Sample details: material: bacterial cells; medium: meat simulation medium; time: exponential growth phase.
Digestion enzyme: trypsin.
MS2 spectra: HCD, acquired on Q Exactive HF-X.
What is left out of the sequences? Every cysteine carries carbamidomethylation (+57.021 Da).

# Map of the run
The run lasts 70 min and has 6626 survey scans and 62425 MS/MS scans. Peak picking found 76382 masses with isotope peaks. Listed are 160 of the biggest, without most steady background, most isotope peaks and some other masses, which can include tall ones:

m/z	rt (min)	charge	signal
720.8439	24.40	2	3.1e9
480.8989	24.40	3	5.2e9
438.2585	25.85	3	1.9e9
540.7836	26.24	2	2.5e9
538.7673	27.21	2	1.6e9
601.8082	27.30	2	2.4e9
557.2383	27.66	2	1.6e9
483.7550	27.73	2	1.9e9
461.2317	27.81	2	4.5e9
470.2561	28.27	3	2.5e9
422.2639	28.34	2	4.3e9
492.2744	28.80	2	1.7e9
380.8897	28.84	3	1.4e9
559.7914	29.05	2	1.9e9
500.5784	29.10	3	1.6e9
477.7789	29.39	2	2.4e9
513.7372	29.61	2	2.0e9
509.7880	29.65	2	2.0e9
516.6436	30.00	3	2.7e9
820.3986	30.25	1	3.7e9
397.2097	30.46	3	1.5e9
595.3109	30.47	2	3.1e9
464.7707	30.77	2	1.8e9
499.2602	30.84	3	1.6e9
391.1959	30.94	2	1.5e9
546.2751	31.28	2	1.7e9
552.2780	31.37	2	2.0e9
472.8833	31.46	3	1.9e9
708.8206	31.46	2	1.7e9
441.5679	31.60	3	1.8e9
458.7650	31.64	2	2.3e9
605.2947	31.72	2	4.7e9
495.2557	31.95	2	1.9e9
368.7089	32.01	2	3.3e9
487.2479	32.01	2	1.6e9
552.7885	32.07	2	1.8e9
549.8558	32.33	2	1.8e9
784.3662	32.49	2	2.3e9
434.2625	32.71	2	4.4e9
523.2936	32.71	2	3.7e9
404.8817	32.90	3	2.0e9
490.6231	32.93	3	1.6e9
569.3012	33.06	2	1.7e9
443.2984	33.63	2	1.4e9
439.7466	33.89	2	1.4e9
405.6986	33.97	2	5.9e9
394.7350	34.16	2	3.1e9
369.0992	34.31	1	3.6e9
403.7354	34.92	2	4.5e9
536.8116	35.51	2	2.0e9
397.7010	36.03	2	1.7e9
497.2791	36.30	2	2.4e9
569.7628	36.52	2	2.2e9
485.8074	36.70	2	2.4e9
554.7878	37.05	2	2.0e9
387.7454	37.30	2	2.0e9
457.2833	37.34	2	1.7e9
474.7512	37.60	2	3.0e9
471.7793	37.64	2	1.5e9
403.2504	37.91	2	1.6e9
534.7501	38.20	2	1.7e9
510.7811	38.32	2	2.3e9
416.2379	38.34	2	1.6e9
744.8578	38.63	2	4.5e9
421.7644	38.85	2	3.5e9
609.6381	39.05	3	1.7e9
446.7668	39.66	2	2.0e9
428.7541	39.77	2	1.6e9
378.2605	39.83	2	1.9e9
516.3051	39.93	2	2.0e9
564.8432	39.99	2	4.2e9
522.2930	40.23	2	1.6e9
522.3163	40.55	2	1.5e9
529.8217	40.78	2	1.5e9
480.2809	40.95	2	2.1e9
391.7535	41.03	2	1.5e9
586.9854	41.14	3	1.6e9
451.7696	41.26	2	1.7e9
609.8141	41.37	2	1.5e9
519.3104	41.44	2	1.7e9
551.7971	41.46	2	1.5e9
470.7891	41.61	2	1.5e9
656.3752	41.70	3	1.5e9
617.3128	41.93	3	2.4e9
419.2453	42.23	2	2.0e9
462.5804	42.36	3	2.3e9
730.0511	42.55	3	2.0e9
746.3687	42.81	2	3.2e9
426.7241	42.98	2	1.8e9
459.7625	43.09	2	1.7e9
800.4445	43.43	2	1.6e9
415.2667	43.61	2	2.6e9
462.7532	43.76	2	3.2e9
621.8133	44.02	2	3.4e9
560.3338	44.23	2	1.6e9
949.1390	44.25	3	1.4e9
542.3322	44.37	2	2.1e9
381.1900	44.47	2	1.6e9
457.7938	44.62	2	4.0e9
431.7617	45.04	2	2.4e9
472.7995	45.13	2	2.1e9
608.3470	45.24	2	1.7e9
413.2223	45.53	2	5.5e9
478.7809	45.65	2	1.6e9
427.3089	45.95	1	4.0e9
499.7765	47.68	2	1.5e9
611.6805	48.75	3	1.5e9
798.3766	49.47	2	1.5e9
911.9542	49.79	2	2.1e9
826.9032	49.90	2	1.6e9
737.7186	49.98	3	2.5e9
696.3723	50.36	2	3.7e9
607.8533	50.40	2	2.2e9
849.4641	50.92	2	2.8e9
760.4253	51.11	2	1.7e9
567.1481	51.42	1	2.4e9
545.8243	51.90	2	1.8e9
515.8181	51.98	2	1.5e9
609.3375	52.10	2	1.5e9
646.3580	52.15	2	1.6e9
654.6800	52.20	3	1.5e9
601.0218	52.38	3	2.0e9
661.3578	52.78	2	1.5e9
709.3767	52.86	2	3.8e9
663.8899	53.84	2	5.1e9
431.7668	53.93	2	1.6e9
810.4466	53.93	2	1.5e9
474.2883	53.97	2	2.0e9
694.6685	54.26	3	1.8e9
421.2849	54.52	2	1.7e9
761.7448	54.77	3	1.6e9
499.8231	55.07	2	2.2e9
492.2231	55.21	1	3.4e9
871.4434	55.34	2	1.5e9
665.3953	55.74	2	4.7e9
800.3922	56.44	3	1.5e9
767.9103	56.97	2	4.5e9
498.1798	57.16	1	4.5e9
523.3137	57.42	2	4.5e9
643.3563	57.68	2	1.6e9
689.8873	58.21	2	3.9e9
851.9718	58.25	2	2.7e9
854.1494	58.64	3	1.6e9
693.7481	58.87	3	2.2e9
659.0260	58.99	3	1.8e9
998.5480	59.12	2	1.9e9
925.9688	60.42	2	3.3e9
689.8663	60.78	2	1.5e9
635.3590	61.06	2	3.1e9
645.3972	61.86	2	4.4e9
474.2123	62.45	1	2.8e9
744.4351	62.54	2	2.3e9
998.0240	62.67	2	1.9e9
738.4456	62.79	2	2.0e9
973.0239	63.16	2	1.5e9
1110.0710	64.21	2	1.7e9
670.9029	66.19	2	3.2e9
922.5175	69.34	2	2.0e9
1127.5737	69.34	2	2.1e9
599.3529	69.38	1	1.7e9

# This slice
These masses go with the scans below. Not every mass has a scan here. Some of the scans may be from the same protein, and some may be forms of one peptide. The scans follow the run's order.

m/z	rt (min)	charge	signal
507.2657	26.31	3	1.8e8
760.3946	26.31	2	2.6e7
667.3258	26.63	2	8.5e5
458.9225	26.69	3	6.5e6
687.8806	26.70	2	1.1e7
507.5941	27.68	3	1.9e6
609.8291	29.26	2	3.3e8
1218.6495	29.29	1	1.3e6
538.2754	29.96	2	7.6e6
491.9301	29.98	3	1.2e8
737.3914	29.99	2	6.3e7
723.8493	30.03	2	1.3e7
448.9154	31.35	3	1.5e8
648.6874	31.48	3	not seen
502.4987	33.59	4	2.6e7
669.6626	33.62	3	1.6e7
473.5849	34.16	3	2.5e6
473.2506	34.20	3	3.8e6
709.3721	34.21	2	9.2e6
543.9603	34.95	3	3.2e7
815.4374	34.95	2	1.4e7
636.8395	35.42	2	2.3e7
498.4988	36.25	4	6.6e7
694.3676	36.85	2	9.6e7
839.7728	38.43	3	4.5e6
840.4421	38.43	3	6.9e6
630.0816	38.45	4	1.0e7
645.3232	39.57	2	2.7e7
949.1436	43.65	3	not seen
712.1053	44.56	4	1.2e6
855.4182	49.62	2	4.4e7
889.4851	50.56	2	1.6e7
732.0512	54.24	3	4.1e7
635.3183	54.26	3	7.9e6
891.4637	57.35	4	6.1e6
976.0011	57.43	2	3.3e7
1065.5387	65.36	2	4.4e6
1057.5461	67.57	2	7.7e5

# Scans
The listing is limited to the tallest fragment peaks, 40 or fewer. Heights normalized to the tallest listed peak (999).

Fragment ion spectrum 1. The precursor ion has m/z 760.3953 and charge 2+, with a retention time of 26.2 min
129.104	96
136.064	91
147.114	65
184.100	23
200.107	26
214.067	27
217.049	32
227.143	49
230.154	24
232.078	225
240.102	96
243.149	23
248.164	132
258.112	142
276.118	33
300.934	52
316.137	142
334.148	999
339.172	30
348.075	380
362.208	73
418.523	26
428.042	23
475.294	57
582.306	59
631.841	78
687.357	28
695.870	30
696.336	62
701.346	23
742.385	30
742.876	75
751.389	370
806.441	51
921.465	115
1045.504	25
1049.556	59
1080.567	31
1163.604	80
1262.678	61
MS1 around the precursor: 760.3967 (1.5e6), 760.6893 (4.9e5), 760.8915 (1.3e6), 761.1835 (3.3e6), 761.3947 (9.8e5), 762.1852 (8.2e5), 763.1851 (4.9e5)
Match: EQVNKDTTELNTK
ID confidence: confident, 99%
Source protein: 3D domain-containing protein (RAK27_02780, A0AAW9JVB1)
Assigned peaks:
ion	m/z
y1	147.114
y2	248.164
y3	362.208
y4	475.294
y7	806.441
y8	921.465
y9	1049.556
y10	1163.604
y10++	582.306
y11	1262.678
y11++	631.841
y12++	695.870
b2	258.112
y1-H2O	129.104
y2-H2O	230.154
y12-NH3++	687.357
b2-H2O	240.102
b3-H2O	339.172
b6-H2O	696.336
precursor-H2O++	751.389

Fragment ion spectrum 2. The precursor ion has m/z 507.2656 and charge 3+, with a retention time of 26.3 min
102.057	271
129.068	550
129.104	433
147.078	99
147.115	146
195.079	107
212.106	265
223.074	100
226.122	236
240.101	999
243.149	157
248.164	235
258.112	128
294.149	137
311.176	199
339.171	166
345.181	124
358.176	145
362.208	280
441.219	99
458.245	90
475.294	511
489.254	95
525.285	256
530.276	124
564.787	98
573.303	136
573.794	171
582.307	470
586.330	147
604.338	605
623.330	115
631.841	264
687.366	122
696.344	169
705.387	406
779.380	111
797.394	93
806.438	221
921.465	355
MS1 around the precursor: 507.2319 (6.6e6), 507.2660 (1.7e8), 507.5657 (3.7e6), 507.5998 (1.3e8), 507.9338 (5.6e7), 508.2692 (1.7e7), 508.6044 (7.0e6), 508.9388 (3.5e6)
Same neutral mass as scan 1, in a different charge state and at about the same time. Shared peaks include scan 1's y1, y2, y3, y4, y7, y8, y10++ and y11++.
Match: EQVNKDTTELNTK
ID confidence: confident, 99%
Source protein: 3D domain-containing protein (RAK27_02780, A0AAW9JVB1)
Assigned peaks:
ion	m/z
y1	147.115
y2	248.164
y3	362.208
y4	475.294
y5	604.338
y6	705.387
y7	806.438
y8	921.465
y9++	525.285
y10++	582.307
y11++	631.841
b2	258.112
y1-H2O	129.104
y3-NH3	345.181
y5-H2O	586.330
y10-H2O++	573.303
y10-NH3++	573.794
y11-NH3++	623.330
b2-H2O	240.101
b3-H2O	339.171
b6-H2O	696.344
b7-H2O	797.394
a1	102.057
internal-NK	243.149
internal-NKD	358.176

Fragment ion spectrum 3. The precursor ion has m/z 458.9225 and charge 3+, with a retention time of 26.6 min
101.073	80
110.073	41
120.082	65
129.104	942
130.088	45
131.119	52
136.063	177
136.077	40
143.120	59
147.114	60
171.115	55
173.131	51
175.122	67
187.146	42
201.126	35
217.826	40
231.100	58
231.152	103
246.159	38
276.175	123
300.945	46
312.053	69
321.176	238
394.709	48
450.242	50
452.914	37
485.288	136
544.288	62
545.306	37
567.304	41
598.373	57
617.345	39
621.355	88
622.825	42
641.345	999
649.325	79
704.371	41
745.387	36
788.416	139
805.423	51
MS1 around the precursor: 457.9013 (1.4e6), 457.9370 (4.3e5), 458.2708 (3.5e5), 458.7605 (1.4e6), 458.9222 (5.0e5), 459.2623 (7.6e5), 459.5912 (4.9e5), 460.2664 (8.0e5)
Match: RLQSLQTSEANK
ID confidence: fairly confident, 90%
Source protein: 3D domain-containing protein (RAK27_02780, A0AAW9JVB1)
Assigned peaks:
ion	m/z
y1	147.114
y6	649.325
b4	485.288
b5	598.373
y1-NH3	130.088
precursor-H2O+++	452.914

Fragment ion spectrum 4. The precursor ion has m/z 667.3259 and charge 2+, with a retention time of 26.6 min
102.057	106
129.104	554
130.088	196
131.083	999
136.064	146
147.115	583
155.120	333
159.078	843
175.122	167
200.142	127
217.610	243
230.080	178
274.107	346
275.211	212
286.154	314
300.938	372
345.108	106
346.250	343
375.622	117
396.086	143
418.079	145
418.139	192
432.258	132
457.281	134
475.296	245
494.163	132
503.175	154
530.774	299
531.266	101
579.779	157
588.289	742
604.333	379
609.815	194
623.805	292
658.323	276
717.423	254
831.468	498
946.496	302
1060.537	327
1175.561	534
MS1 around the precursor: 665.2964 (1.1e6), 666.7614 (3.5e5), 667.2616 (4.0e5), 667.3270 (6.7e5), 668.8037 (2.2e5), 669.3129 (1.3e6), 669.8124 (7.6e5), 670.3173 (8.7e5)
Match: SADNDNLEEAKK
ID confidence: confident, 99%
Source protein: 3D domain-containing protein (RAK27_02780, A0AAW9JVB1)
Assigned peaks:
ion	m/z
y1	147.115
y2	275.211
y3	346.250
y4	475.296
y5	604.333
y6	717.423
y7	831.468
y8	946.496
y9	1060.537
y9++	530.774
y10	1175.561
y10++	588.289
y11++	623.805
b2	159.078
b3	274.107
b5	503.175
y1-H2O	129.104
y1-NH3	130.088
y4-H2O	457.281
y10-NH3++	579.779
a2	131.083
precursor-H2O++	658.323
internal-AK	200.142
internal-DN	230.080
internal-DND	345.108
Imm-E	102.057

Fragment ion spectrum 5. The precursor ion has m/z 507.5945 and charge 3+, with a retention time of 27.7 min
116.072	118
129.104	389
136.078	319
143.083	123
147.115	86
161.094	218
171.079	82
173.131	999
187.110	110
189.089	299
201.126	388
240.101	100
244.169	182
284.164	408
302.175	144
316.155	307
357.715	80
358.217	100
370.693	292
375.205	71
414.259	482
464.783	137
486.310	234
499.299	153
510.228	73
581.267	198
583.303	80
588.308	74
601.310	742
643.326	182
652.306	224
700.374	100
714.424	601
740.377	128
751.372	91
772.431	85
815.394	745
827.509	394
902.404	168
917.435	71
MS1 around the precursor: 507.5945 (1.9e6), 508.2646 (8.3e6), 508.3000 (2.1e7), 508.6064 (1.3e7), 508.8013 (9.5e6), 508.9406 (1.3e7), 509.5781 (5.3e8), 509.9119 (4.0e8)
Match: EQVN[Deamidated]KDTTELNTK
ID confidence: doubtful, 15%
Could also be: EKRDPNFDQFPK - doubtful, 5%; EQVNKDTTELN[Deamidated]TK - doubtful, 5%
Source protein: 3D domain-containing protein (RAK27_02780, A0AAW9JVB1), if the peptide is right
Assigned peaks for the first candidate:
ion	m/z
y1	147.115
b8	917.435
y2-NH3++	116.072
b2-H2O	240.101

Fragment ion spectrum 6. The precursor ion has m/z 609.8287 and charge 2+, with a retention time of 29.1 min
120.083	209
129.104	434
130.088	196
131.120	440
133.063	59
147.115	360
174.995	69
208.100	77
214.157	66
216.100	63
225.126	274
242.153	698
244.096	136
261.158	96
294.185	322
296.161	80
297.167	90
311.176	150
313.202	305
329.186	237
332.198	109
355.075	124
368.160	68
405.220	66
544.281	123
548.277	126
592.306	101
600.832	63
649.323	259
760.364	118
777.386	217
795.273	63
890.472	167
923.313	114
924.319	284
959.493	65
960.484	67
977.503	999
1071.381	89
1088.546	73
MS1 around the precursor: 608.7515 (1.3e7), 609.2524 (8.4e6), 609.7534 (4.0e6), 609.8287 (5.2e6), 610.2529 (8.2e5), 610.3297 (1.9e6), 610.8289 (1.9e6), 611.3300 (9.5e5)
Compared with scan 3, the neutral mass is about 156.10 Da lighter. The peaks in common include scan 3's y1 and y6. Moved by the same mass: scan 3's b4 to 329.186 (b3 here).
Match: LQSLQTSEANK
ID confidence: confident, 99%
Source protein: 3D domain-containing protein (RAK27_02780, A0AAW9JVB1)
Assigned peaks:
ion	m/z
y1	147.115
y2	261.158
y3	332.198
y5	548.277
y6	649.323
y7	777.386
y8	890.472
y9	977.503
b2	242.153
b3	329.186
y1-H2O	129.104
y1-NH3	130.088
y7-NH3	760.364
y9-H2O	959.493
y9-NH3	960.484
y10-NH3	1088.546
y10-H2O++	544.281
b2-NH3	225.126
b3-H2O	311.176
a2	214.157
internal-QS	216.100

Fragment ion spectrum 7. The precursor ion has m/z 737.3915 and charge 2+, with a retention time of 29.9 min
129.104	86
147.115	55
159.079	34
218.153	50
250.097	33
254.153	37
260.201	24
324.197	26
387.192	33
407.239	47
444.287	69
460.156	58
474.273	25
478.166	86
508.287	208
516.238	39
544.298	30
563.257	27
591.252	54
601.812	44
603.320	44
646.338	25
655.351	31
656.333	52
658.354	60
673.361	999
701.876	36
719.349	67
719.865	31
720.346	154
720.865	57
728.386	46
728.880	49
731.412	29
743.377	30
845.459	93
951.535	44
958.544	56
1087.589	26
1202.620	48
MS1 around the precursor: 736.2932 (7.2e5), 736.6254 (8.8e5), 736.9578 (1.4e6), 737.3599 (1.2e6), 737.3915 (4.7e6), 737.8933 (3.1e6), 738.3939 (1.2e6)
Match: ASLDEINKEQQAK
ID confidence: confident, 99%
Source protein: 3D domain-containing protein (RAK27_02780, A0AAW9JVB1)
Assigned peaks:
ion	m/z
y1	147.115
y2	218.153
y4	474.273
y5	603.320
y6	731.412
y7	845.459
y8	958.544
y9	1087.589
y9++	544.298
y10	1202.620
y10++	601.812
y11++	658.354
y12++	701.876
b2	159.079
b4	387.192
b5	516.238
y1-H2O	129.104
b3-H2O	254.153
precursor-H2O++	728.386
precursor-NH3++	728.880

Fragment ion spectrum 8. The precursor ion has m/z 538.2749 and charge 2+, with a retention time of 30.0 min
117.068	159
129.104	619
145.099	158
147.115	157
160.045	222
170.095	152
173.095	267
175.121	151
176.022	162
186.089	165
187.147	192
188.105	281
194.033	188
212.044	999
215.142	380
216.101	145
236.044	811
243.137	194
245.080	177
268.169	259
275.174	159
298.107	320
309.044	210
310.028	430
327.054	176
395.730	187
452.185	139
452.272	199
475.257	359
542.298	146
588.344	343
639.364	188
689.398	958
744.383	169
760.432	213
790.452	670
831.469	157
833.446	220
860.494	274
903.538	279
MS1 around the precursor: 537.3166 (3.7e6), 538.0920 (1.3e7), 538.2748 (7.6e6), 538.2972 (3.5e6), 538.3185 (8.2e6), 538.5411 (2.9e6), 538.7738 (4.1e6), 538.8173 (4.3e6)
Match: EDAATLAEQK
ID confidence: confident, 99%
Source protein: 3D domain-containing protein (RAK27_02780, A0AAW9JVB1)
Assigned peaks:
ion	m/z
y1	147.115
y2	275.174
y4	475.257
y5	588.344
y6	689.398
y7	760.432
y8	831.469
b2	245.080
y1-H2O	129.104
b3-H2O	298.107

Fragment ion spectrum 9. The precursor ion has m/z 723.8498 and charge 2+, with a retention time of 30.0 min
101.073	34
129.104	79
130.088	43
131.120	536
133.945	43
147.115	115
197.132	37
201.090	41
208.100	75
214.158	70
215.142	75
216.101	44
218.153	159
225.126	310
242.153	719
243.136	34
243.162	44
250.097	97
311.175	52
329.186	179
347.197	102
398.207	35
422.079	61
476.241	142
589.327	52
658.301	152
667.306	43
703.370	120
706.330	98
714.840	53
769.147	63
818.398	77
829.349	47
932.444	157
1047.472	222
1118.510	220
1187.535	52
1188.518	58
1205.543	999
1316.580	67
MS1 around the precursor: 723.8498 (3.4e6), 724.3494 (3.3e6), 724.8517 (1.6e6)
Match: LQSADNDNLEEAK
ID confidence: confident, 99%
Source protein: 3D domain-containing protein (RAK27_02780, A0AAW9JVB1)
Assigned peaks:
ion	m/z
y1	147.115
y2	218.153
y3	347.197
y4	476.241
y5	589.327
y6	703.370
y7	818.398
y8	932.444
y9	1047.472
y10	1118.510
y11	1205.543
y12++	667.306
b2	242.153
b3	329.186
y1-H2O	129.104
y1-NH3	130.088
y11-H2O	1187.535
y11-NH3	1188.518
y12-NH3	1316.580
y12-H2O++	658.301
b2-NH3	225.126
b3-H2O	311.175
a2	214.158
precursor-H2O++	714.840
internal-EA	201.090
internal-LE-CO	215.142
internal-QS	216.101
internal-LE	243.136
Imm-Q	101.073

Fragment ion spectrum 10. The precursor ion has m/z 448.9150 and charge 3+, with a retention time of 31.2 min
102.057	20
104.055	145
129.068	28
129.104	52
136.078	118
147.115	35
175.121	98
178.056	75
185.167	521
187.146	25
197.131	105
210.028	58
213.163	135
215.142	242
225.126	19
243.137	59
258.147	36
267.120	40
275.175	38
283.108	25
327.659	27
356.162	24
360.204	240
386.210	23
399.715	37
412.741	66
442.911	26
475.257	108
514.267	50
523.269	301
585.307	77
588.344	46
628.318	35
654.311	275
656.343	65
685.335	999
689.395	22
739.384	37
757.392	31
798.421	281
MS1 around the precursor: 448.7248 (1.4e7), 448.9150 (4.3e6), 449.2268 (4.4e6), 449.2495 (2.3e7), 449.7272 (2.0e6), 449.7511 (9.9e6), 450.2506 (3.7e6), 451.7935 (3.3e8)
Compared with scan 8, the neutral mass is about 269.19 Da heavier. The peaks in common include that scan's y1, y2, y4, y5 and y6. Shifted by that mass: scan 8's b2 to 514.267 (b4 here).
Match: LREDAATLAEQK
ID confidence: fairly confident, 90%
Source protein: 3D domain-containing protein (RAK27_02780, A0AAW9JVB1)
Assigned peaks:
ion	m/z
y1	147.115
y2	275.175
y4	475.257
y5	588.344
y6	689.395
b4	514.267
b5	585.307
b6	656.343
b7	757.392
y1-H2O	129.104
y2-NH3	258.147
y3-H2O	386.210
b7-H2O	739.384
precursor-H2O+++	442.911
Imm-E	102.057

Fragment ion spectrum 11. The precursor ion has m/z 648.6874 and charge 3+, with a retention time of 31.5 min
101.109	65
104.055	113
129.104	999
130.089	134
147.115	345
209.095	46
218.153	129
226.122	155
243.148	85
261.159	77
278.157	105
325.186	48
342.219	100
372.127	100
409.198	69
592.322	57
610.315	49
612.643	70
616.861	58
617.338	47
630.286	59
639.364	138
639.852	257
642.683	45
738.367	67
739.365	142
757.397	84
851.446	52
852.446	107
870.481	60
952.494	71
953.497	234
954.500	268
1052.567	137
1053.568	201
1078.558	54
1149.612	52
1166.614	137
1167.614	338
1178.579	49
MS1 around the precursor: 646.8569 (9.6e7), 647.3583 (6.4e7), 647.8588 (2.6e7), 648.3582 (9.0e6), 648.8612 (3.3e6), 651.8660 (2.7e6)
Match: LREDAATLAEQKEQVNK isolated at M+1
ID confidence: leaning, 80%
Source protein: 3D domain-containing protein (RAK27_02780, A0AAW9JVB1), if the peptide is right
Assigned peaks:
ion	m/z
y1	147.115
y2	261.159
b7	757.397
b8	870.481
y1-NH3	130.089
b7-H2O	739.365
b8-H2O	852.446

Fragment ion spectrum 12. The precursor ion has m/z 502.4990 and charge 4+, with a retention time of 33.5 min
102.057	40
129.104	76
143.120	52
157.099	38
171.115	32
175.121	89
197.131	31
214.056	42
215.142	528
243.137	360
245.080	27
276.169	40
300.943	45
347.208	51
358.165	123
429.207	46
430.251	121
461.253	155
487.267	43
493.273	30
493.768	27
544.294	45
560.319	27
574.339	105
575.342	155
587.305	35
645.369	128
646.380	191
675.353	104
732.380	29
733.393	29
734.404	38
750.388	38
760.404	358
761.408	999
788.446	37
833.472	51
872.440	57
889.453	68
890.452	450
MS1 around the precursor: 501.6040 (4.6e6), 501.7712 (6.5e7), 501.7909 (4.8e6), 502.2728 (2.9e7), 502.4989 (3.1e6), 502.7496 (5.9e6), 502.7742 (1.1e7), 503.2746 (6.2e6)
Match: TM[Oxidation]DENKDALNALDEQKR
ID confidence: tentative, 60%
Source protein: 3D domain-containing protein (RAK27_02780, A0AAW9JVB1), if the peptide is right
Assigned peaks:
ion	m/z
y1	175.121
y4	560.319
y5	675.353

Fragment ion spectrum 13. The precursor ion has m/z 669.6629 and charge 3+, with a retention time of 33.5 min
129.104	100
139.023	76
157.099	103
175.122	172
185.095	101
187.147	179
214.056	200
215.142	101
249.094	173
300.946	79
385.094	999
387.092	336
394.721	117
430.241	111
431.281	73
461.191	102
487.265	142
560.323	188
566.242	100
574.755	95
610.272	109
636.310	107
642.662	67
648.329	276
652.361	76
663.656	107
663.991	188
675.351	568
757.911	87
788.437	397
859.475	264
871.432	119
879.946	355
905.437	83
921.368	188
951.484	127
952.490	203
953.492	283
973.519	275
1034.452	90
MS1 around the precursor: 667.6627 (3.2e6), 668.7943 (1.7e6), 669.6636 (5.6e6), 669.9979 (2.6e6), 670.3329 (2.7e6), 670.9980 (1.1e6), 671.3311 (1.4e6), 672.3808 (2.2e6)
Match: TM[Oxidation]DENKDALNALDEQKR
ID confidence: confident, 99%
Source protein: 3D domain-containing protein (RAK27_02780, A0AAW9JVB1)
Assigned peaks:
ion	m/z
y1	175.122
y3	431.281
y4	560.323
y5	675.351
y6	788.437
y6++	394.721
y7	859.475
y7++	430.241
y8	973.519
y8++	487.265
y13++	757.911
y15++	879.946
b2	249.094
b8	921.368
b8++	461.191
b9	1034.452
b10++	574.755
b11++	610.272
y15-NH3++	871.432
b2-CH4SO	185.095
b10-NH3++	566.242
precursor-CH4SO+++	648.329
precursor-H2O+++	663.656
precursor-NH3+++	663.991

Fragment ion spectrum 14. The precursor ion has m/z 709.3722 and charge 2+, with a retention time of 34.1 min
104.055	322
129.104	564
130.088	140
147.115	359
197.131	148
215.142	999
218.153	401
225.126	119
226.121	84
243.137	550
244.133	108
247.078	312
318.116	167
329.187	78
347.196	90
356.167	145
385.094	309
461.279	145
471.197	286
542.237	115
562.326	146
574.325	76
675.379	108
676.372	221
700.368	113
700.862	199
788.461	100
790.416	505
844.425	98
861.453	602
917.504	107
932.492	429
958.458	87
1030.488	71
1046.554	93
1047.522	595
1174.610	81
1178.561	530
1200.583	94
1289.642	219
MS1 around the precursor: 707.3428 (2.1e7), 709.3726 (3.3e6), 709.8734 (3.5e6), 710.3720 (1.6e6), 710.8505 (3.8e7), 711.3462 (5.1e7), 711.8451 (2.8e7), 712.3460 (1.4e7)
Match: KDQEELTNLEAK
ID confidence: confident, 99%
Source protein: 3D domain-containing protein (RAK27_02780, A0AAW9JVB1)
Assigned peaks:
ion	m/z
y1	147.115
y2	218.153
y3	347.196
y5	574.325
y6	675.379
y7	788.461
y8	917.504
y9	1046.554
y10	1174.610
y11	1289.642
b2	244.133
b7	844.425
b8	958.458
b10	1200.583
y1-H2O	129.104
y1-NH3	130.088
y3-H2O	329.187
b2-H2O	226.121
precursor-H2O++	700.368
precursor-NH3++	700.862

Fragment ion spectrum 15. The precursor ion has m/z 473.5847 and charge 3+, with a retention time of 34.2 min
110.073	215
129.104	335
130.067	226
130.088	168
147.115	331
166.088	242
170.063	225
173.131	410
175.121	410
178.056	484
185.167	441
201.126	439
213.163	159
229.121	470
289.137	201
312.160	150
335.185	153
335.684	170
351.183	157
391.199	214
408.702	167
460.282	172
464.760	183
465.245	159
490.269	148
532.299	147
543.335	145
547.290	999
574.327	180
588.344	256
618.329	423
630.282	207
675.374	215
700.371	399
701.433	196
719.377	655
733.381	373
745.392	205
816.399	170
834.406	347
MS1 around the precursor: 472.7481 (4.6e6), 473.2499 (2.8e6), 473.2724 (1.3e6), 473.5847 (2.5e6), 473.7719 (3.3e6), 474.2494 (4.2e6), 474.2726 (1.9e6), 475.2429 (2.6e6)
Match: KDQEELTNLEAK isolated at M+1
ID confidence: fairly confident, 90%
Source protein: 3D domain-containing protein (RAK27_02780, A0AAW9JVB1)
Assigned peaks:
ion	m/z
y1	147.115
y4	460.282
y5	574.327
y6	675.374
b5	630.282
y1-H2O	129.104
y1-NH3	130.088
y2-NH3	201.126

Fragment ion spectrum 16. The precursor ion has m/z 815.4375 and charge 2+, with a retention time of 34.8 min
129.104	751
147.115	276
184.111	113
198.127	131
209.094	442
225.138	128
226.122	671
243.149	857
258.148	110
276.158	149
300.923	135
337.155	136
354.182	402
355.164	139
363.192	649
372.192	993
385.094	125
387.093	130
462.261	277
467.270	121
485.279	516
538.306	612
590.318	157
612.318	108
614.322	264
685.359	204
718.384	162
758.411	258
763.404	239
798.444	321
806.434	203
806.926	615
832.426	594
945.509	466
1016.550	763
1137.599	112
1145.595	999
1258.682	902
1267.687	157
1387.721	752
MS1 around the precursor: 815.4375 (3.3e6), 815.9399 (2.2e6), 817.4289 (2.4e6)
Match: NKEIEALNQQVSEK
ID confidence: confident, 99%
Source protein: 3D domain-containing protein (RAK27_02780, A0AAW9JVB1)
Assigned peaks:
ion	m/z
y1	147.115
y2	276.158
y3	363.192
y4	462.261
y5	590.318
y6	718.384
y7	832.426
y8	945.509
y9	1016.550
y10	1145.595
y11	1258.682
y12	1387.721
y13++	758.411
b2	243.149
b3	372.192
b4	485.279
b5	614.322
b6	685.359
b7	798.444
b11	1267.687
y1-H2O	129.104
y2-H2O	258.148
b2-H2O	225.138
b2-NH3	226.122
b3-H2O	354.182
b3-NH3	355.164
b4-H2O	467.270
precursor-H2O++	806.434
precursor-NH3++	806.926

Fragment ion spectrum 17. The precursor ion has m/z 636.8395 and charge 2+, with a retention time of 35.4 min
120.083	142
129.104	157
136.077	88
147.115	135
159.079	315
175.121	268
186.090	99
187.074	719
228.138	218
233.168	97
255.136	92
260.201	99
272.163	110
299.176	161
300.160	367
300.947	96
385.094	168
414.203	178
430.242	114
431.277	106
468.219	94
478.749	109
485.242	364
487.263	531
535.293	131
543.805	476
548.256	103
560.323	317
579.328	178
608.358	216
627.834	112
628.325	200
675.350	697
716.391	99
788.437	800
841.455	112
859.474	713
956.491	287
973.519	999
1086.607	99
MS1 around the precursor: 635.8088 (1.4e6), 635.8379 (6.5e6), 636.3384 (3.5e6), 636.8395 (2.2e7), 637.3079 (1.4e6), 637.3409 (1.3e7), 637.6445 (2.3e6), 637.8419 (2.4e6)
Against scan 13, this peptide measures about 734.30 Da lighter. Shared peaks include that scan's y3, y4, y5, y6, y7, y7++, y8 and y8++.
Match: DALNALDEQKR
ID confidence: confident, 99%
Source protein: 3D domain-containing protein (RAK27_02780, A0AAW9JVB1)
Assigned peaks:
ion	m/z
y1	175.121
y3	431.277
y4	560.323
y5	675.350
y6	788.437
y7	859.474
y7++	430.242
y8	973.519
y8++	487.263
y9	1086.607
y9++	543.805
y10++	579.328
b2	187.074
b3	300.160
b4	414.203
b5	485.242
y8-NH3	956.491
y8-NH3++	478.749
y9-NH3++	535.293
b5-NH3	468.219
a2	159.079
a3	272.163
precursor-H2O++	627.834
precursor-NH3++	628.325
internal-NA	186.090
internal-LN	228.138
internal-ALN	299.176

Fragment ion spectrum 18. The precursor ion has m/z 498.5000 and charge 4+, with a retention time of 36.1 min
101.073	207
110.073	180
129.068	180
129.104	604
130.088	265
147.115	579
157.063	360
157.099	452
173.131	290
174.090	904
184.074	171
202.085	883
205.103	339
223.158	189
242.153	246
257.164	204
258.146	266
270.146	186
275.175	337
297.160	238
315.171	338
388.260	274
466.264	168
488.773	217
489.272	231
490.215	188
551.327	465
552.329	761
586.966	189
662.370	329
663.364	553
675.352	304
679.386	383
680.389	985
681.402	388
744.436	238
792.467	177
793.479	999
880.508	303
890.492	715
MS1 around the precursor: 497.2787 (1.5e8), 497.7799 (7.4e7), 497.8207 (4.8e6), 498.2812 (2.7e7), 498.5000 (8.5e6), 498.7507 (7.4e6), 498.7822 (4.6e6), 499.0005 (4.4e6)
Match: TMDENKDALNALDEQKR
ID confidence: tentative, 60%
Source protein: 3D domain-containing protein (RAK27_02780, A0AAW9JVB1), if the peptide is right
Assigned peaks:
ion	m/z
y5	675.352
y15+++	586.966
a2	205.103

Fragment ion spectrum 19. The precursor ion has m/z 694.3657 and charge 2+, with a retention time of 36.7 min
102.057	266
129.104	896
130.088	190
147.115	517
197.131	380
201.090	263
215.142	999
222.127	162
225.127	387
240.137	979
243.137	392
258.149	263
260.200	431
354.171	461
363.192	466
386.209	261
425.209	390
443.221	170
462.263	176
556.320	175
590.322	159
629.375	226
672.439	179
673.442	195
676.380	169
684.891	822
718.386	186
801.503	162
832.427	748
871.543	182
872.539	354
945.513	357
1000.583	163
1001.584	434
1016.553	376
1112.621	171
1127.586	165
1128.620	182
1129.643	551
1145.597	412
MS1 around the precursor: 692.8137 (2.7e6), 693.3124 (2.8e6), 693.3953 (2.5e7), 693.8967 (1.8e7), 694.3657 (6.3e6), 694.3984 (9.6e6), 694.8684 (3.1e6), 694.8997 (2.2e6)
Against scan 16, this peptide measures about 242.14 Da lighter. The peaks in common include scan 16's y3, y4, y5, y6, y7, y8, y9 and y10. Shifted by that mass: that scan's b4 to 243.137 (b2 here), b6 to 443.221 (b4 here).
Match: EIEALNQQVSEK
ID confidence: confident, 99%
Source protein: 3D domain-containing protein (RAK27_02780, A0AAW9JVB1)
Assigned peaks:
ion	m/z
y1	147.115
y3	363.192
y4	462.263
y5	590.322
y6	718.386
y7	832.427
y8	945.513
y9	1016.553
y10	1145.597
b2	243.137
b4	443.221
y1-H2O	129.104
y1-NH3	130.088
y2-H2O	258.149
y10-H2O	1127.586
b2-H2O	225.127
b3-H2O	354.171
b4-H2O	425.209
a1	102.057
a2	215.142
internal-EA	201.090
Probable co-eluting peptide: EKQEAQAELVLK [z=2] - y2 260.200, b3 386.209, y6 672.439, y8 871.543, y9 1000.583

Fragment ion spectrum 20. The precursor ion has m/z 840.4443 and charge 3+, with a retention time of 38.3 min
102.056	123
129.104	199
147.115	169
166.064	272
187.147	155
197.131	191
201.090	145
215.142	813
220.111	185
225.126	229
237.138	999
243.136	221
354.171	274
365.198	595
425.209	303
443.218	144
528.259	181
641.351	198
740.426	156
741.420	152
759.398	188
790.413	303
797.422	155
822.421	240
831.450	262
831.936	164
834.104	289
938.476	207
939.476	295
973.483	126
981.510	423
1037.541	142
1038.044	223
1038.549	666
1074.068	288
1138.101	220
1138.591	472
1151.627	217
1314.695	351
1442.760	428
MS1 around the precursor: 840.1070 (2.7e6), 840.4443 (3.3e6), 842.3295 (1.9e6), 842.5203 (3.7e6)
Match: EIEALNQQVSEKQESLKDTAEK isolated at M+2
ID confidence: tentative, 60%
Source protein: 3D domain-containing protein (RAK27_02780, A0AAW9JVB1), if the peptide is right
Assigned peaks:
ion	m/z
y1	147.115
y17++	981.510
y18++	1038.044
b2	243.136
b4	443.218
y1-H2O	129.104
b2-H2O	225.126
b3-H2O	354.171
b4-H2O	425.209
a1	102.056
a2	215.142
y18++ isotope	1038.549

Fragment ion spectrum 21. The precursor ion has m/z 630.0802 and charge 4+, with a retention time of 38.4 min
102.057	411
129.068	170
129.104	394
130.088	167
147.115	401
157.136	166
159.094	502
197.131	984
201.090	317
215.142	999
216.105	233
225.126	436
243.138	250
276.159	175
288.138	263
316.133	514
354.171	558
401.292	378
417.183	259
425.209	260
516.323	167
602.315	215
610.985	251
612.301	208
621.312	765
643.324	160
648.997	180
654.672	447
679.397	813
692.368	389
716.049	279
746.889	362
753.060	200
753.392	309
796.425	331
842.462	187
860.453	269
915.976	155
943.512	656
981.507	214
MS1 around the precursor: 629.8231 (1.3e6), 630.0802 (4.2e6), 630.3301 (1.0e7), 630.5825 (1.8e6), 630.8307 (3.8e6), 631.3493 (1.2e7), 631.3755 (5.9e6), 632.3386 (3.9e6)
Match: EIEALNQQVSEKQESLKDTAEK
ID confidence: fairly confident, 90%
Source protein: 3D domain-containing protein (RAK27_02780, A0AAW9JVB1)
Assigned peaks:
ion	m/z
y1	147.115
y2	276.159
y13++	746.889
y14++	796.425
y15++	860.453
y17++	981.507
y17+++	654.672
y18+++	692.368
y19+++	716.049
b2	243.138
y1-H2O	129.104
y1-NH3	130.088
y16-NH3++	915.976
b2-H2O	225.126
b3-H2O	354.171
b4-H2O	425.209
a1	102.057
a2	215.142
internal-EA	201.090

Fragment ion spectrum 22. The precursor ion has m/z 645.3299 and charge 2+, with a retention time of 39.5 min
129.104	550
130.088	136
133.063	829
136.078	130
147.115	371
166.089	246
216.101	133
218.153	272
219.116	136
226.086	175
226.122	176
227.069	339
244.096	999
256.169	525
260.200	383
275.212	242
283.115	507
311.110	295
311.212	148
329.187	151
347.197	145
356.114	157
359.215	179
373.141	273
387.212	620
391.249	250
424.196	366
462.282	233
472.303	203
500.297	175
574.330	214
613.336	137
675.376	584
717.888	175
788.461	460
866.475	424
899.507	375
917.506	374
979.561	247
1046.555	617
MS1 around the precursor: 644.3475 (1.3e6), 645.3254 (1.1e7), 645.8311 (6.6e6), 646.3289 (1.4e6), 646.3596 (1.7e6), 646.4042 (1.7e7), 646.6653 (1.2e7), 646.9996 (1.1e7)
Against scan 14, this peptide measures about 128.08 Da lighter. Recurring here: scan 14's y1, y2, y3, y5, y6, y7, y8 and y9.
Match: DQEELTNLEAK
ID confidence: fairly confident, 90%
Source protein: 3D domain-containing protein (RAK27_02780, A0AAW9JVB1)
Assigned peaks:
ion	m/z
y1	147.115
y2	218.153
y3	347.197
y5	574.330
y6	675.376
y7	788.461
y8	917.506
y9	1046.555
b2	244.096
b3	373.141
y1-H2O	129.104
y1-NH3	130.088
y3-H2O	329.187
b2-H2O	226.086
b2-NH3	227.069
b3-NH3	356.114
a2	216.101

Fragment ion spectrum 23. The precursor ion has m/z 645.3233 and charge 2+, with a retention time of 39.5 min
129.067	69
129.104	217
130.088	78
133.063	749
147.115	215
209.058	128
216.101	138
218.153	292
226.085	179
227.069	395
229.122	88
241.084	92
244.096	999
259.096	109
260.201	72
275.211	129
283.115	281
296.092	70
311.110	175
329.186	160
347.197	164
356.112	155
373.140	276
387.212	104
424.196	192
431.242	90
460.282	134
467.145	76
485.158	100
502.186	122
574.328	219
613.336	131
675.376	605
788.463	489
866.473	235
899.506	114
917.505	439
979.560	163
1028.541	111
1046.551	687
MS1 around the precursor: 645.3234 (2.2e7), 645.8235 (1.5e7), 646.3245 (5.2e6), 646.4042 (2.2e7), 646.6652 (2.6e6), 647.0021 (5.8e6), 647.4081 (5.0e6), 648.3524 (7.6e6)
The same precursor as scan 22 and at about the same time. Shared peaks include scan 22's y1, y2, y3, y5, y6, y7, y8 and y9.
Match: DQEELTNLEAK
ID confidence: confident, 99%
Source protein: 3D domain-containing protein (RAK27_02780, A0AAW9JVB1)
Assigned peaks:
ion	m/z
y1	147.115
y2	218.153
y3	347.197
y4	460.282
y5	574.328
y6	675.376
y7	788.463
y8	917.505
y9	1046.551
b2	244.096
b3	373.140
b4	502.186
y1-H2O	129.104
y1-NH3	130.088
y3-H2O	329.186
y9-H2O	1028.541
b2-H2O	226.085
b2-NH3	227.069
b3-NH3	356.112
b4-NH3	485.158
a2	216.101
internal-EE-H2O	241.084
internal-EE	259.096

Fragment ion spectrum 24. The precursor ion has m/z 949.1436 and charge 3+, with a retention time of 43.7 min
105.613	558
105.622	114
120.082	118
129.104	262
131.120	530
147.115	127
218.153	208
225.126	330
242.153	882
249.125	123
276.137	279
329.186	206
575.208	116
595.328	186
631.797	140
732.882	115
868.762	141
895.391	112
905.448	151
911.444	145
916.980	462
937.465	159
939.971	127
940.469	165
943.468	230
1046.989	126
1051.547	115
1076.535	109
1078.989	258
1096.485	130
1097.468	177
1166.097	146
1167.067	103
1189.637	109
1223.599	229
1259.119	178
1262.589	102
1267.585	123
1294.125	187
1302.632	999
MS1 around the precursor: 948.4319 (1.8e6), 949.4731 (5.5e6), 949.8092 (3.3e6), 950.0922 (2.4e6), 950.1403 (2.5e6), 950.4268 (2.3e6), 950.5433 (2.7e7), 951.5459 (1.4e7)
Compared with scan 9, this peptide measures about 1398.72 Da heavier. The peaks in common include that scan's b2, b3, y1 and y2.
Match: LQSADNDNLEEAKKDQEELTNLEAK
ID confidence: fairly confident, 90%
Source protein: 3D domain-containing protein (RAK27_02780, A0AAW9JVB1)
Assigned peaks:
ion	m/z
y1	147.115
y2	218.153
y18++	1051.547
y21++	1223.599
y22++	1259.119
y23++	1302.632
y23+++	868.762
y24+++	911.444
b2	242.153
b3	329.186
y1-H2O	129.104
y23-NH3++	1294.125
b2-NH3	225.126
precursor-NH3+++	943.468

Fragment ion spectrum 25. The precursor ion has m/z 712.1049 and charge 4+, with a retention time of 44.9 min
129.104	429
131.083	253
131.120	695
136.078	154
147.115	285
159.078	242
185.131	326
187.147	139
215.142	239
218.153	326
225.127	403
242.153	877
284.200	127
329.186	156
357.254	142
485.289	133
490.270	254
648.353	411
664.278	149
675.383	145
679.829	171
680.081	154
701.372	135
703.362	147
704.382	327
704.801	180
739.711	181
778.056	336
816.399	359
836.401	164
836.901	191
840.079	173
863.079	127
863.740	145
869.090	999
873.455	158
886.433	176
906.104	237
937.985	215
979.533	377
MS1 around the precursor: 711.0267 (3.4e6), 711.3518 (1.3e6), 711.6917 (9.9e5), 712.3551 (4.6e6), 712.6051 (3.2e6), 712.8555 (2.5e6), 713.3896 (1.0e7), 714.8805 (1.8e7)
Same neutral mass as scan 24, in a different charge state. The peaks in common include that scan's b2, b3, y1 and y2.
Match: LQSADNDNLEEAKKDQEELTNLEAK
ID confidence: fairly confident, 90%
Source protein: 3D domain-containing protein (RAK27_02780, A0AAW9JVB1)
Assigned peaks:
ion	m/z
y1	147.115
y2	218.153
y15++	873.455
y16++	937.985
y18+++	701.372
y19+++	739.711
b2	242.153
b3	329.186
b15++	836.401
y1-H2O	129.104
b2-NH3	225.127
b15++ isotope	836.901

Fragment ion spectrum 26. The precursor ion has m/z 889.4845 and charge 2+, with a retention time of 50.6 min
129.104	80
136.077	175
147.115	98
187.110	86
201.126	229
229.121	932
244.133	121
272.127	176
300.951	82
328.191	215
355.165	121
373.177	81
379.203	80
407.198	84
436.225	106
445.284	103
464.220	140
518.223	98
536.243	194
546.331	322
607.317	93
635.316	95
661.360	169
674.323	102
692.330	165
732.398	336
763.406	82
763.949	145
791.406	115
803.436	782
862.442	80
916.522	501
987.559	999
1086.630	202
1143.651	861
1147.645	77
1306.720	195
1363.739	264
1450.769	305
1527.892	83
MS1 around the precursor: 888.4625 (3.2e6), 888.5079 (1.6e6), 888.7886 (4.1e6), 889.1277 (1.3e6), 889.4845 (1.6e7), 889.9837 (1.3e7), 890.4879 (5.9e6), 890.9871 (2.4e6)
Match: VEVSGYGVAIAADTGGAIK
ID confidence: confident, 99%
Source protein: 3D domain-containing protein (RAK27_02780, A0AAW9JVB1)
Assigned peaks:
ion	m/z
y1	147.115
y5	445.284
y6	546.331
y7	661.360
y8	732.398
y9	803.436
y10	916.522
y11	987.559
y12	1086.630
y13	1143.651
y14	1306.720
y15	1363.739
y16	1450.769
b2	229.121
b3	328.191
b6	635.316
b7	692.330
b8	791.406
b9	862.442
y1-H2O	129.104
b7-H2O	674.323
a2	201.126
a6	607.317
a8	763.406
internal-VS	187.110
internal-VSG	244.133
internal-EVSG	373.177
internal-VSGY	407.198
Imm-Y	136.077

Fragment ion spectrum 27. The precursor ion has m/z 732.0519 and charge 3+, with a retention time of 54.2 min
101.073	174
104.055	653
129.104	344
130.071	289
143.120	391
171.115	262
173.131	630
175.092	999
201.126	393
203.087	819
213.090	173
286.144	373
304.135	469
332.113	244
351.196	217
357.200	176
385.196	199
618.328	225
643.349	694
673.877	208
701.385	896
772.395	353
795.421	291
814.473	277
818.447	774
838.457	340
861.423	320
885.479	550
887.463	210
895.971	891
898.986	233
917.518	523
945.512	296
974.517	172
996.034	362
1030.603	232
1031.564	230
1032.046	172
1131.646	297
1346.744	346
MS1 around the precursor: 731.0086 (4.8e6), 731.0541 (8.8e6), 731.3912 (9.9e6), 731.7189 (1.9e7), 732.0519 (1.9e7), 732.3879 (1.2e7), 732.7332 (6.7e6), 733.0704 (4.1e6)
Match: MATVDSEISQTLVSLNDKNK isolated at M+1
ID confidence: confident, 99%
Source protein: 3D domain-containing protein (RAK27_02780, A0AAW9JVB1)
Assigned peaks:
ion	m/z
y5	618.328
y7	818.447
y8	917.518
y9	1030.603
y10	1131.646
y12	1346.744
y12++	673.877
y15++	838.457
y16++	895.971
y17++	945.512
y18++	996.034
b2	203.087
b3	304.135
y1-H2O	129.104
y16-NH3++	887.463
b4-H2O	385.196
a2	175.092
internal-TV-CO	173.131
internal-TV	201.126
internal-DSE	332.113
Imm-Q	101.073
Imm-M	104.055

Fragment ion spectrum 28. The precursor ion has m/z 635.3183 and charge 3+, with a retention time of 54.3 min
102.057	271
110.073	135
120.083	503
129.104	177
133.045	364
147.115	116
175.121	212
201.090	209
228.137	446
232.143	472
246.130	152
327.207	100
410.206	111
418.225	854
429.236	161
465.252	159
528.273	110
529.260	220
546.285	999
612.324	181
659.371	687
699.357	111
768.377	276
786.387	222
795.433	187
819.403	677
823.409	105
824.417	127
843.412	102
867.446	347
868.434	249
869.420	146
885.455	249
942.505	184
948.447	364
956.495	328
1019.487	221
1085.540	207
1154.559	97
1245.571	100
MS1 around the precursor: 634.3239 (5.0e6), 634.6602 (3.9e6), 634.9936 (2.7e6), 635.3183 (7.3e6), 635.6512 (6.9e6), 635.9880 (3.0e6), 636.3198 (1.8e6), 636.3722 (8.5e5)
Match: IDVHFSSVAECLQWGR
ID confidence: confident, 99%
Source protein: 3D domain-containing protein (RAK27_02780, A0AAW9JVB1)
Assigned peaks:
ion	m/z
y1	175.121
y2	232.143
y3	418.225
y4	546.285
y5	659.371
y6	819.403
y6++	410.206
y7	948.447
y8	1019.487
b4	465.252
b5	612.324
b6	699.357
b7	786.387
b8	885.455
b9	956.495
b10	1085.540
b11	1245.571
y4-H2O	528.273
y4-NH3	529.260
b7-H2O	768.377
b8-H2O	867.446
internal-AE	201.090
Imm-E	102.057
Imm-H	110.073
Imm-F	120.083
Imm-C(cam)	133.045

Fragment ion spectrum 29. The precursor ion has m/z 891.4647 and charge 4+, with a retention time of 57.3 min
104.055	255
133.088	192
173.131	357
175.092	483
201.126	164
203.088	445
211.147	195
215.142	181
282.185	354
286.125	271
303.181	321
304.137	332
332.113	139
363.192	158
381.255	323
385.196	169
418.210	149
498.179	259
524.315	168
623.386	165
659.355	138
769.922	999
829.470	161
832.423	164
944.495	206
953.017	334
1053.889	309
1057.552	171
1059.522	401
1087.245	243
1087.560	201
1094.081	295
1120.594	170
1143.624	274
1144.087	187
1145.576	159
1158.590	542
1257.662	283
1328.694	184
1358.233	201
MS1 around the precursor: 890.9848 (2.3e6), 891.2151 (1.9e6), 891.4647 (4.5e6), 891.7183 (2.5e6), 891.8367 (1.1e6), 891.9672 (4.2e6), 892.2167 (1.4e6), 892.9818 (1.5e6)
Match: MATVDSEISQTLVSLNDKNKEIEALNQQVSEK isolated at M+1
ID confidence: fairly confident, 85%
Source protein: 3D domain-containing protein (RAK27_02780, A0AAW9JVB1)
Assigned peaks:
ion	m/z
y3	363.192
y7	832.423
y19++	1094.081
y20++	1143.624
y24++	1358.233
y28+++	1053.889
y30+++	1120.594
b2	203.088
b3	304.137
b3-H2O	286.125
b4-H2O	385.196
b21-NH3++	1144.087
a2	175.092
internal-DSE	332.113
Imm-M	104.055

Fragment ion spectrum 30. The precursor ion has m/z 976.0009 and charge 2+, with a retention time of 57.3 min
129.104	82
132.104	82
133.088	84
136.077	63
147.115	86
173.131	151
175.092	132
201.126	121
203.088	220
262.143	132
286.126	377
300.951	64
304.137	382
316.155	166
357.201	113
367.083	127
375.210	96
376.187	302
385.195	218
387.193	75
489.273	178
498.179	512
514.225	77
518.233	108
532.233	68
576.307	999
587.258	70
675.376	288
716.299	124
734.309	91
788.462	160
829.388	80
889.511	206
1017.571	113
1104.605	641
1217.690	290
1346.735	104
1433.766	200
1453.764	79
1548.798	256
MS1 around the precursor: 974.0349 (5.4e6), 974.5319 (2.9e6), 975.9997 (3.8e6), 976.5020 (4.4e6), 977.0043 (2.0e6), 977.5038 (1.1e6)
Match: MATVDSEISQTLVSLNDK
ID confidence: confident, 99%
Source protein: 3D domain-containing protein (RAK27_02780, A0AAW9JVB1)
Assigned peaks:
ion	m/z
y1	147.115
y2	262.143
y3	376.187
y4	489.273
y5	576.307
y6	675.376
y7	788.462
y8	889.511
y9	1017.571
y10	1104.605
y11	1217.690
y12	1346.735
y13	1433.766
y14	1548.798
b2	203.088
b3	304.137
b5	518.233
b7	734.309
y1-H2O	129.104
b3-H2O	286.126
b4-H2O	385.195
b6-H2O	587.258
b7-H2O	716.299
b8-H2O	829.388
a2	175.092
internal-TV-CO	173.131
internal-TV	201.126
internal-TVD	316.155
internal-ATVD	387.193

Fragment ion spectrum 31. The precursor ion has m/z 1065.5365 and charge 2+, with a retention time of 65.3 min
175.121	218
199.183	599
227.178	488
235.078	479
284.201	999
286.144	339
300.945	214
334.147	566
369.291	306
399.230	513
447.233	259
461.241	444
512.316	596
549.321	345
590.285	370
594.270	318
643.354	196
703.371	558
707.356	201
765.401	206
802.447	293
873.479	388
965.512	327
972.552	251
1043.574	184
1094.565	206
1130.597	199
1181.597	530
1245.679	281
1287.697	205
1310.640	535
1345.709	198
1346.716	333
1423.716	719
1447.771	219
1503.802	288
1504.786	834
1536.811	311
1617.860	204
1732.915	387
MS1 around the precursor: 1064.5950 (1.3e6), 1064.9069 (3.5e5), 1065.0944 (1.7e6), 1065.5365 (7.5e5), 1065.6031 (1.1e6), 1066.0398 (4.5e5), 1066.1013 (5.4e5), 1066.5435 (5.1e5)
Match: SM[Oxidation]VLM[Oxidation]ILESESLTDFLNR
ID confidence: confident, 99%
Source protein: 3D domain-containing protein (RAK27_02780, A0AAW9JVB1)
Assigned peaks:
ion	m/z
y1	175.121
y4	549.321
y6	765.401
y8	965.512
y9	1094.565
y10	1181.597
y11	1310.640
y12	1423.716
y13	1536.811
b2	235.078
b3	334.147
b4	447.233
b5	594.270
b6	707.356
b6-CH4SO	643.354
Probable co-eluting peptide: IIGIDLGTTNSAVAVLEGGEAK [z=2] - b2 227.178, b3 284.201, y5 461.241, b5 512.316, y6 590.285, y7 703.371, y9 873.479, y10 972.552, y14 1345.709

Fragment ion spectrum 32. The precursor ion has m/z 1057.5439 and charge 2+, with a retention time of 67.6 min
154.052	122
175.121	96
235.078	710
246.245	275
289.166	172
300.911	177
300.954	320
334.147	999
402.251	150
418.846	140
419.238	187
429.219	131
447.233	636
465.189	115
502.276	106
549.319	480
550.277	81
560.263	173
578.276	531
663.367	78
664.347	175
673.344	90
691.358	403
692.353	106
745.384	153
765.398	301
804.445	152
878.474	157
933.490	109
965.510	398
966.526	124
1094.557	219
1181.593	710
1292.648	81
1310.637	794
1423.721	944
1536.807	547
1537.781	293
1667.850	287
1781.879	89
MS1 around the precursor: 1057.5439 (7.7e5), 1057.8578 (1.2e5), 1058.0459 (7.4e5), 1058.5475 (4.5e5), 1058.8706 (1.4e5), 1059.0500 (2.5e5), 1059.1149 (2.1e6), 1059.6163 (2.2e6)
Relative to scan 31, this peptide measures about 15.99 Da lighter. The peaks in common include that scan's y4, y6, y8, y9, y10, y11, y12 and y13. Moved by the same mass: scan 31's b5 to 578.276, b6 to 691.358.
Match: SM[Oxidation]VLMILESESLTDFLNR
ID confidence: confident, 99%
Source protein: 3D domain-containing protein (RAK27_02780, A0AAW9JVB1)
Assigned peaks:
ion	m/z
y1	175.121
y2	289.166
y3	402.251
y4	549.319
y5	664.347
y6	765.398
y7	878.474
y8	965.510
y9	1094.557
y10	1181.593
y11	1310.637
y12	1423.721
y13	1536.807
y14	1667.850
b2	235.078
b3	334.147
b4	447.233
b5	578.276
b6	691.358
b7	804.445
b8	933.490
b4-H2O	429.219
b5-H2O	560.263
b6-H2O	673.344
a4	419.238
a5	550.277
a6	663.367

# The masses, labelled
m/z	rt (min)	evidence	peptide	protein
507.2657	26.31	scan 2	EQVNKDTTELNTK	3D domain-containing protein (A0AAW9JVB1)
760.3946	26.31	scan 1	EQVNKDTTELNTK	3D domain-containing protein (A0AAW9JVB1)
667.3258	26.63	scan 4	SADNDNLEEAKK	3D domain-containing protein (A0AAW9JVB1)
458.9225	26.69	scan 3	RLQSLQTSEANK	3D domain-containing protein (A0AAW9JVB1)
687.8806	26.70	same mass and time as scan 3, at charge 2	RLQSLQTSEANK	3D domain-containing protein (A0AAW9JVB1)
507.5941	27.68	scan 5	EQVN[Deamidated]KDTTELNTK (only a guess)	3D domain-containing protein (A0AAW9JVB1), if the peptide is right
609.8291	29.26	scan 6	LQSLQTSEANK	3D domain-containing protein (A0AAW9JVB1)
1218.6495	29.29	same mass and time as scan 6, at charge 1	LQSLQTSEANK	3D domain-containing protein (A0AAW9JVB1)
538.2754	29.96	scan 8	EDAATLAEQK	3D domain-containing protein (A0AAW9JVB1)
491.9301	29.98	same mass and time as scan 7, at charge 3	ASLDEINKEQQAK	3D domain-containing protein (A0AAW9JVB1)
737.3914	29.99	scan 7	ASLDEINKEQQAK	3D domain-containing protein (A0AAW9JVB1)
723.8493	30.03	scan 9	LQSADNDNLEEAK	3D domain-containing protein (A0AAW9JVB1)
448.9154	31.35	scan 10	LREDAATLAEQK	3D domain-containing protein (A0AAW9JVB1)
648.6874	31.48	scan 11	LREDAATLAEQKEQVNK isolated at M+1 (uncertain)	3D domain-containing protein (A0AAW9JVB1), if the peptide is right
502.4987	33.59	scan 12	TM[Oxidation]DENKDALNALDEQKR (uncertain)	3D domain-containing protein (A0AAW9JVB1), if the peptide is right
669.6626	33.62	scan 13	TM[Oxidation]DENKDALNALDEQKR	3D domain-containing protein (A0AAW9JVB1)
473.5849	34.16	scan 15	KDQEELTNLEAK isolated at M+1	3D domain-containing protein (A0AAW9JVB1)
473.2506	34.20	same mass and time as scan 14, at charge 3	KDQEELTNLEAK	3D domain-containing protein (A0AAW9JVB1)
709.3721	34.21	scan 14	KDQEELTNLEAK	3D domain-containing protein (A0AAW9JVB1)
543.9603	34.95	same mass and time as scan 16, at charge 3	NKEIEALNQQVSEK	3D domain-containing protein (A0AAW9JVB1)
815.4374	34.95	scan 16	NKEIEALNQQVSEK	3D domain-containing protein (A0AAW9JVB1)
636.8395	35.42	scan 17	DALNALDEQKR	3D domain-containing protein (A0AAW9JVB1)
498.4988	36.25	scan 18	TMDENKDALNALDEQKR (uncertain)	3D domain-containing protein (A0AAW9JVB1), if the peptide is right
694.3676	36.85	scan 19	EIEALNQQVSEK	3D domain-containing protein (A0AAW9JVB1)
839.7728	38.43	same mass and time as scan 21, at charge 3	EIEALNQQVSEKQESLKDTAEK	3D domain-containing protein (A0AAW9JVB1)
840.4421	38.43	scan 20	EIEALNQQVSEKQESLKDTAEK isolated at M+2 (uncertain)	3D domain-containing protein (A0AAW9JVB1), if the peptide is right
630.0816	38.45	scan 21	EIEALNQQVSEKQESLKDTAEK	3D domain-containing protein (A0AAW9JVB1)
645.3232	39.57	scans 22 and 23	DQEELTNLEAK	3D domain-containing protein (A0AAW9JVB1)
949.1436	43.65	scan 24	LQSADNDNLEEAKKDQEELTNLEAK	3D domain-containing protein (A0AAW9JVB1)
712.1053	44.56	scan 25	LQSADNDNLEEAKKDQEELTNLEAK	3D domain-containing protein (A0AAW9JVB1)
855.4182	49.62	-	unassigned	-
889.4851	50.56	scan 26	VEVSGYGVAIAADTGGAIK	3D domain-containing protein (A0AAW9JVB1)
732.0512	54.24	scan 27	MATVDSEISQTLVSLNDKNK isolated at M+1	3D domain-containing protein (A0AAW9JVB1)
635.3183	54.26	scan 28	IDVHFSSVAECLQWGR	3D domain-containing protein (A0AAW9JVB1)
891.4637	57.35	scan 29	MATVDSEISQTLVSLNDKNKEIEALNQQVSEK isolated at M+1	3D domain-containing protein (A0AAW9JVB1)
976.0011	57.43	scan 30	MATVDSEISQTLVSLNDK	3D domain-containing protein (A0AAW9JVB1)
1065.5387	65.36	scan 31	SM[Oxidation]VLM[Oxidation]ILESESLTDFLNR	3D domain-containing protein (A0AAW9JVB1)
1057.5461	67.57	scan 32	SM[Oxidation]VLMILESESLTDFLNR	3D domain-containing protein (A0AAW9JVB1)

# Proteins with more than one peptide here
- Scans 1, 2, 3, 4, 6, 7, 8, 9, 10, 13, 14, 15, 16, 17, 19, 21, 22, 23, 24, 25, 26, 27, 28, 29, 30, 31 and 32: 22 peptides of 3D domain-containing protein (RAK27_02780, A0AAW9JVB1). These scans cover residues 27-39, 43-84, 102-131, 138-187, 194-210, 318-336 and 340-355 of its 364 residues. Scans 5, 11, 12, 18 and 20 may belong here too.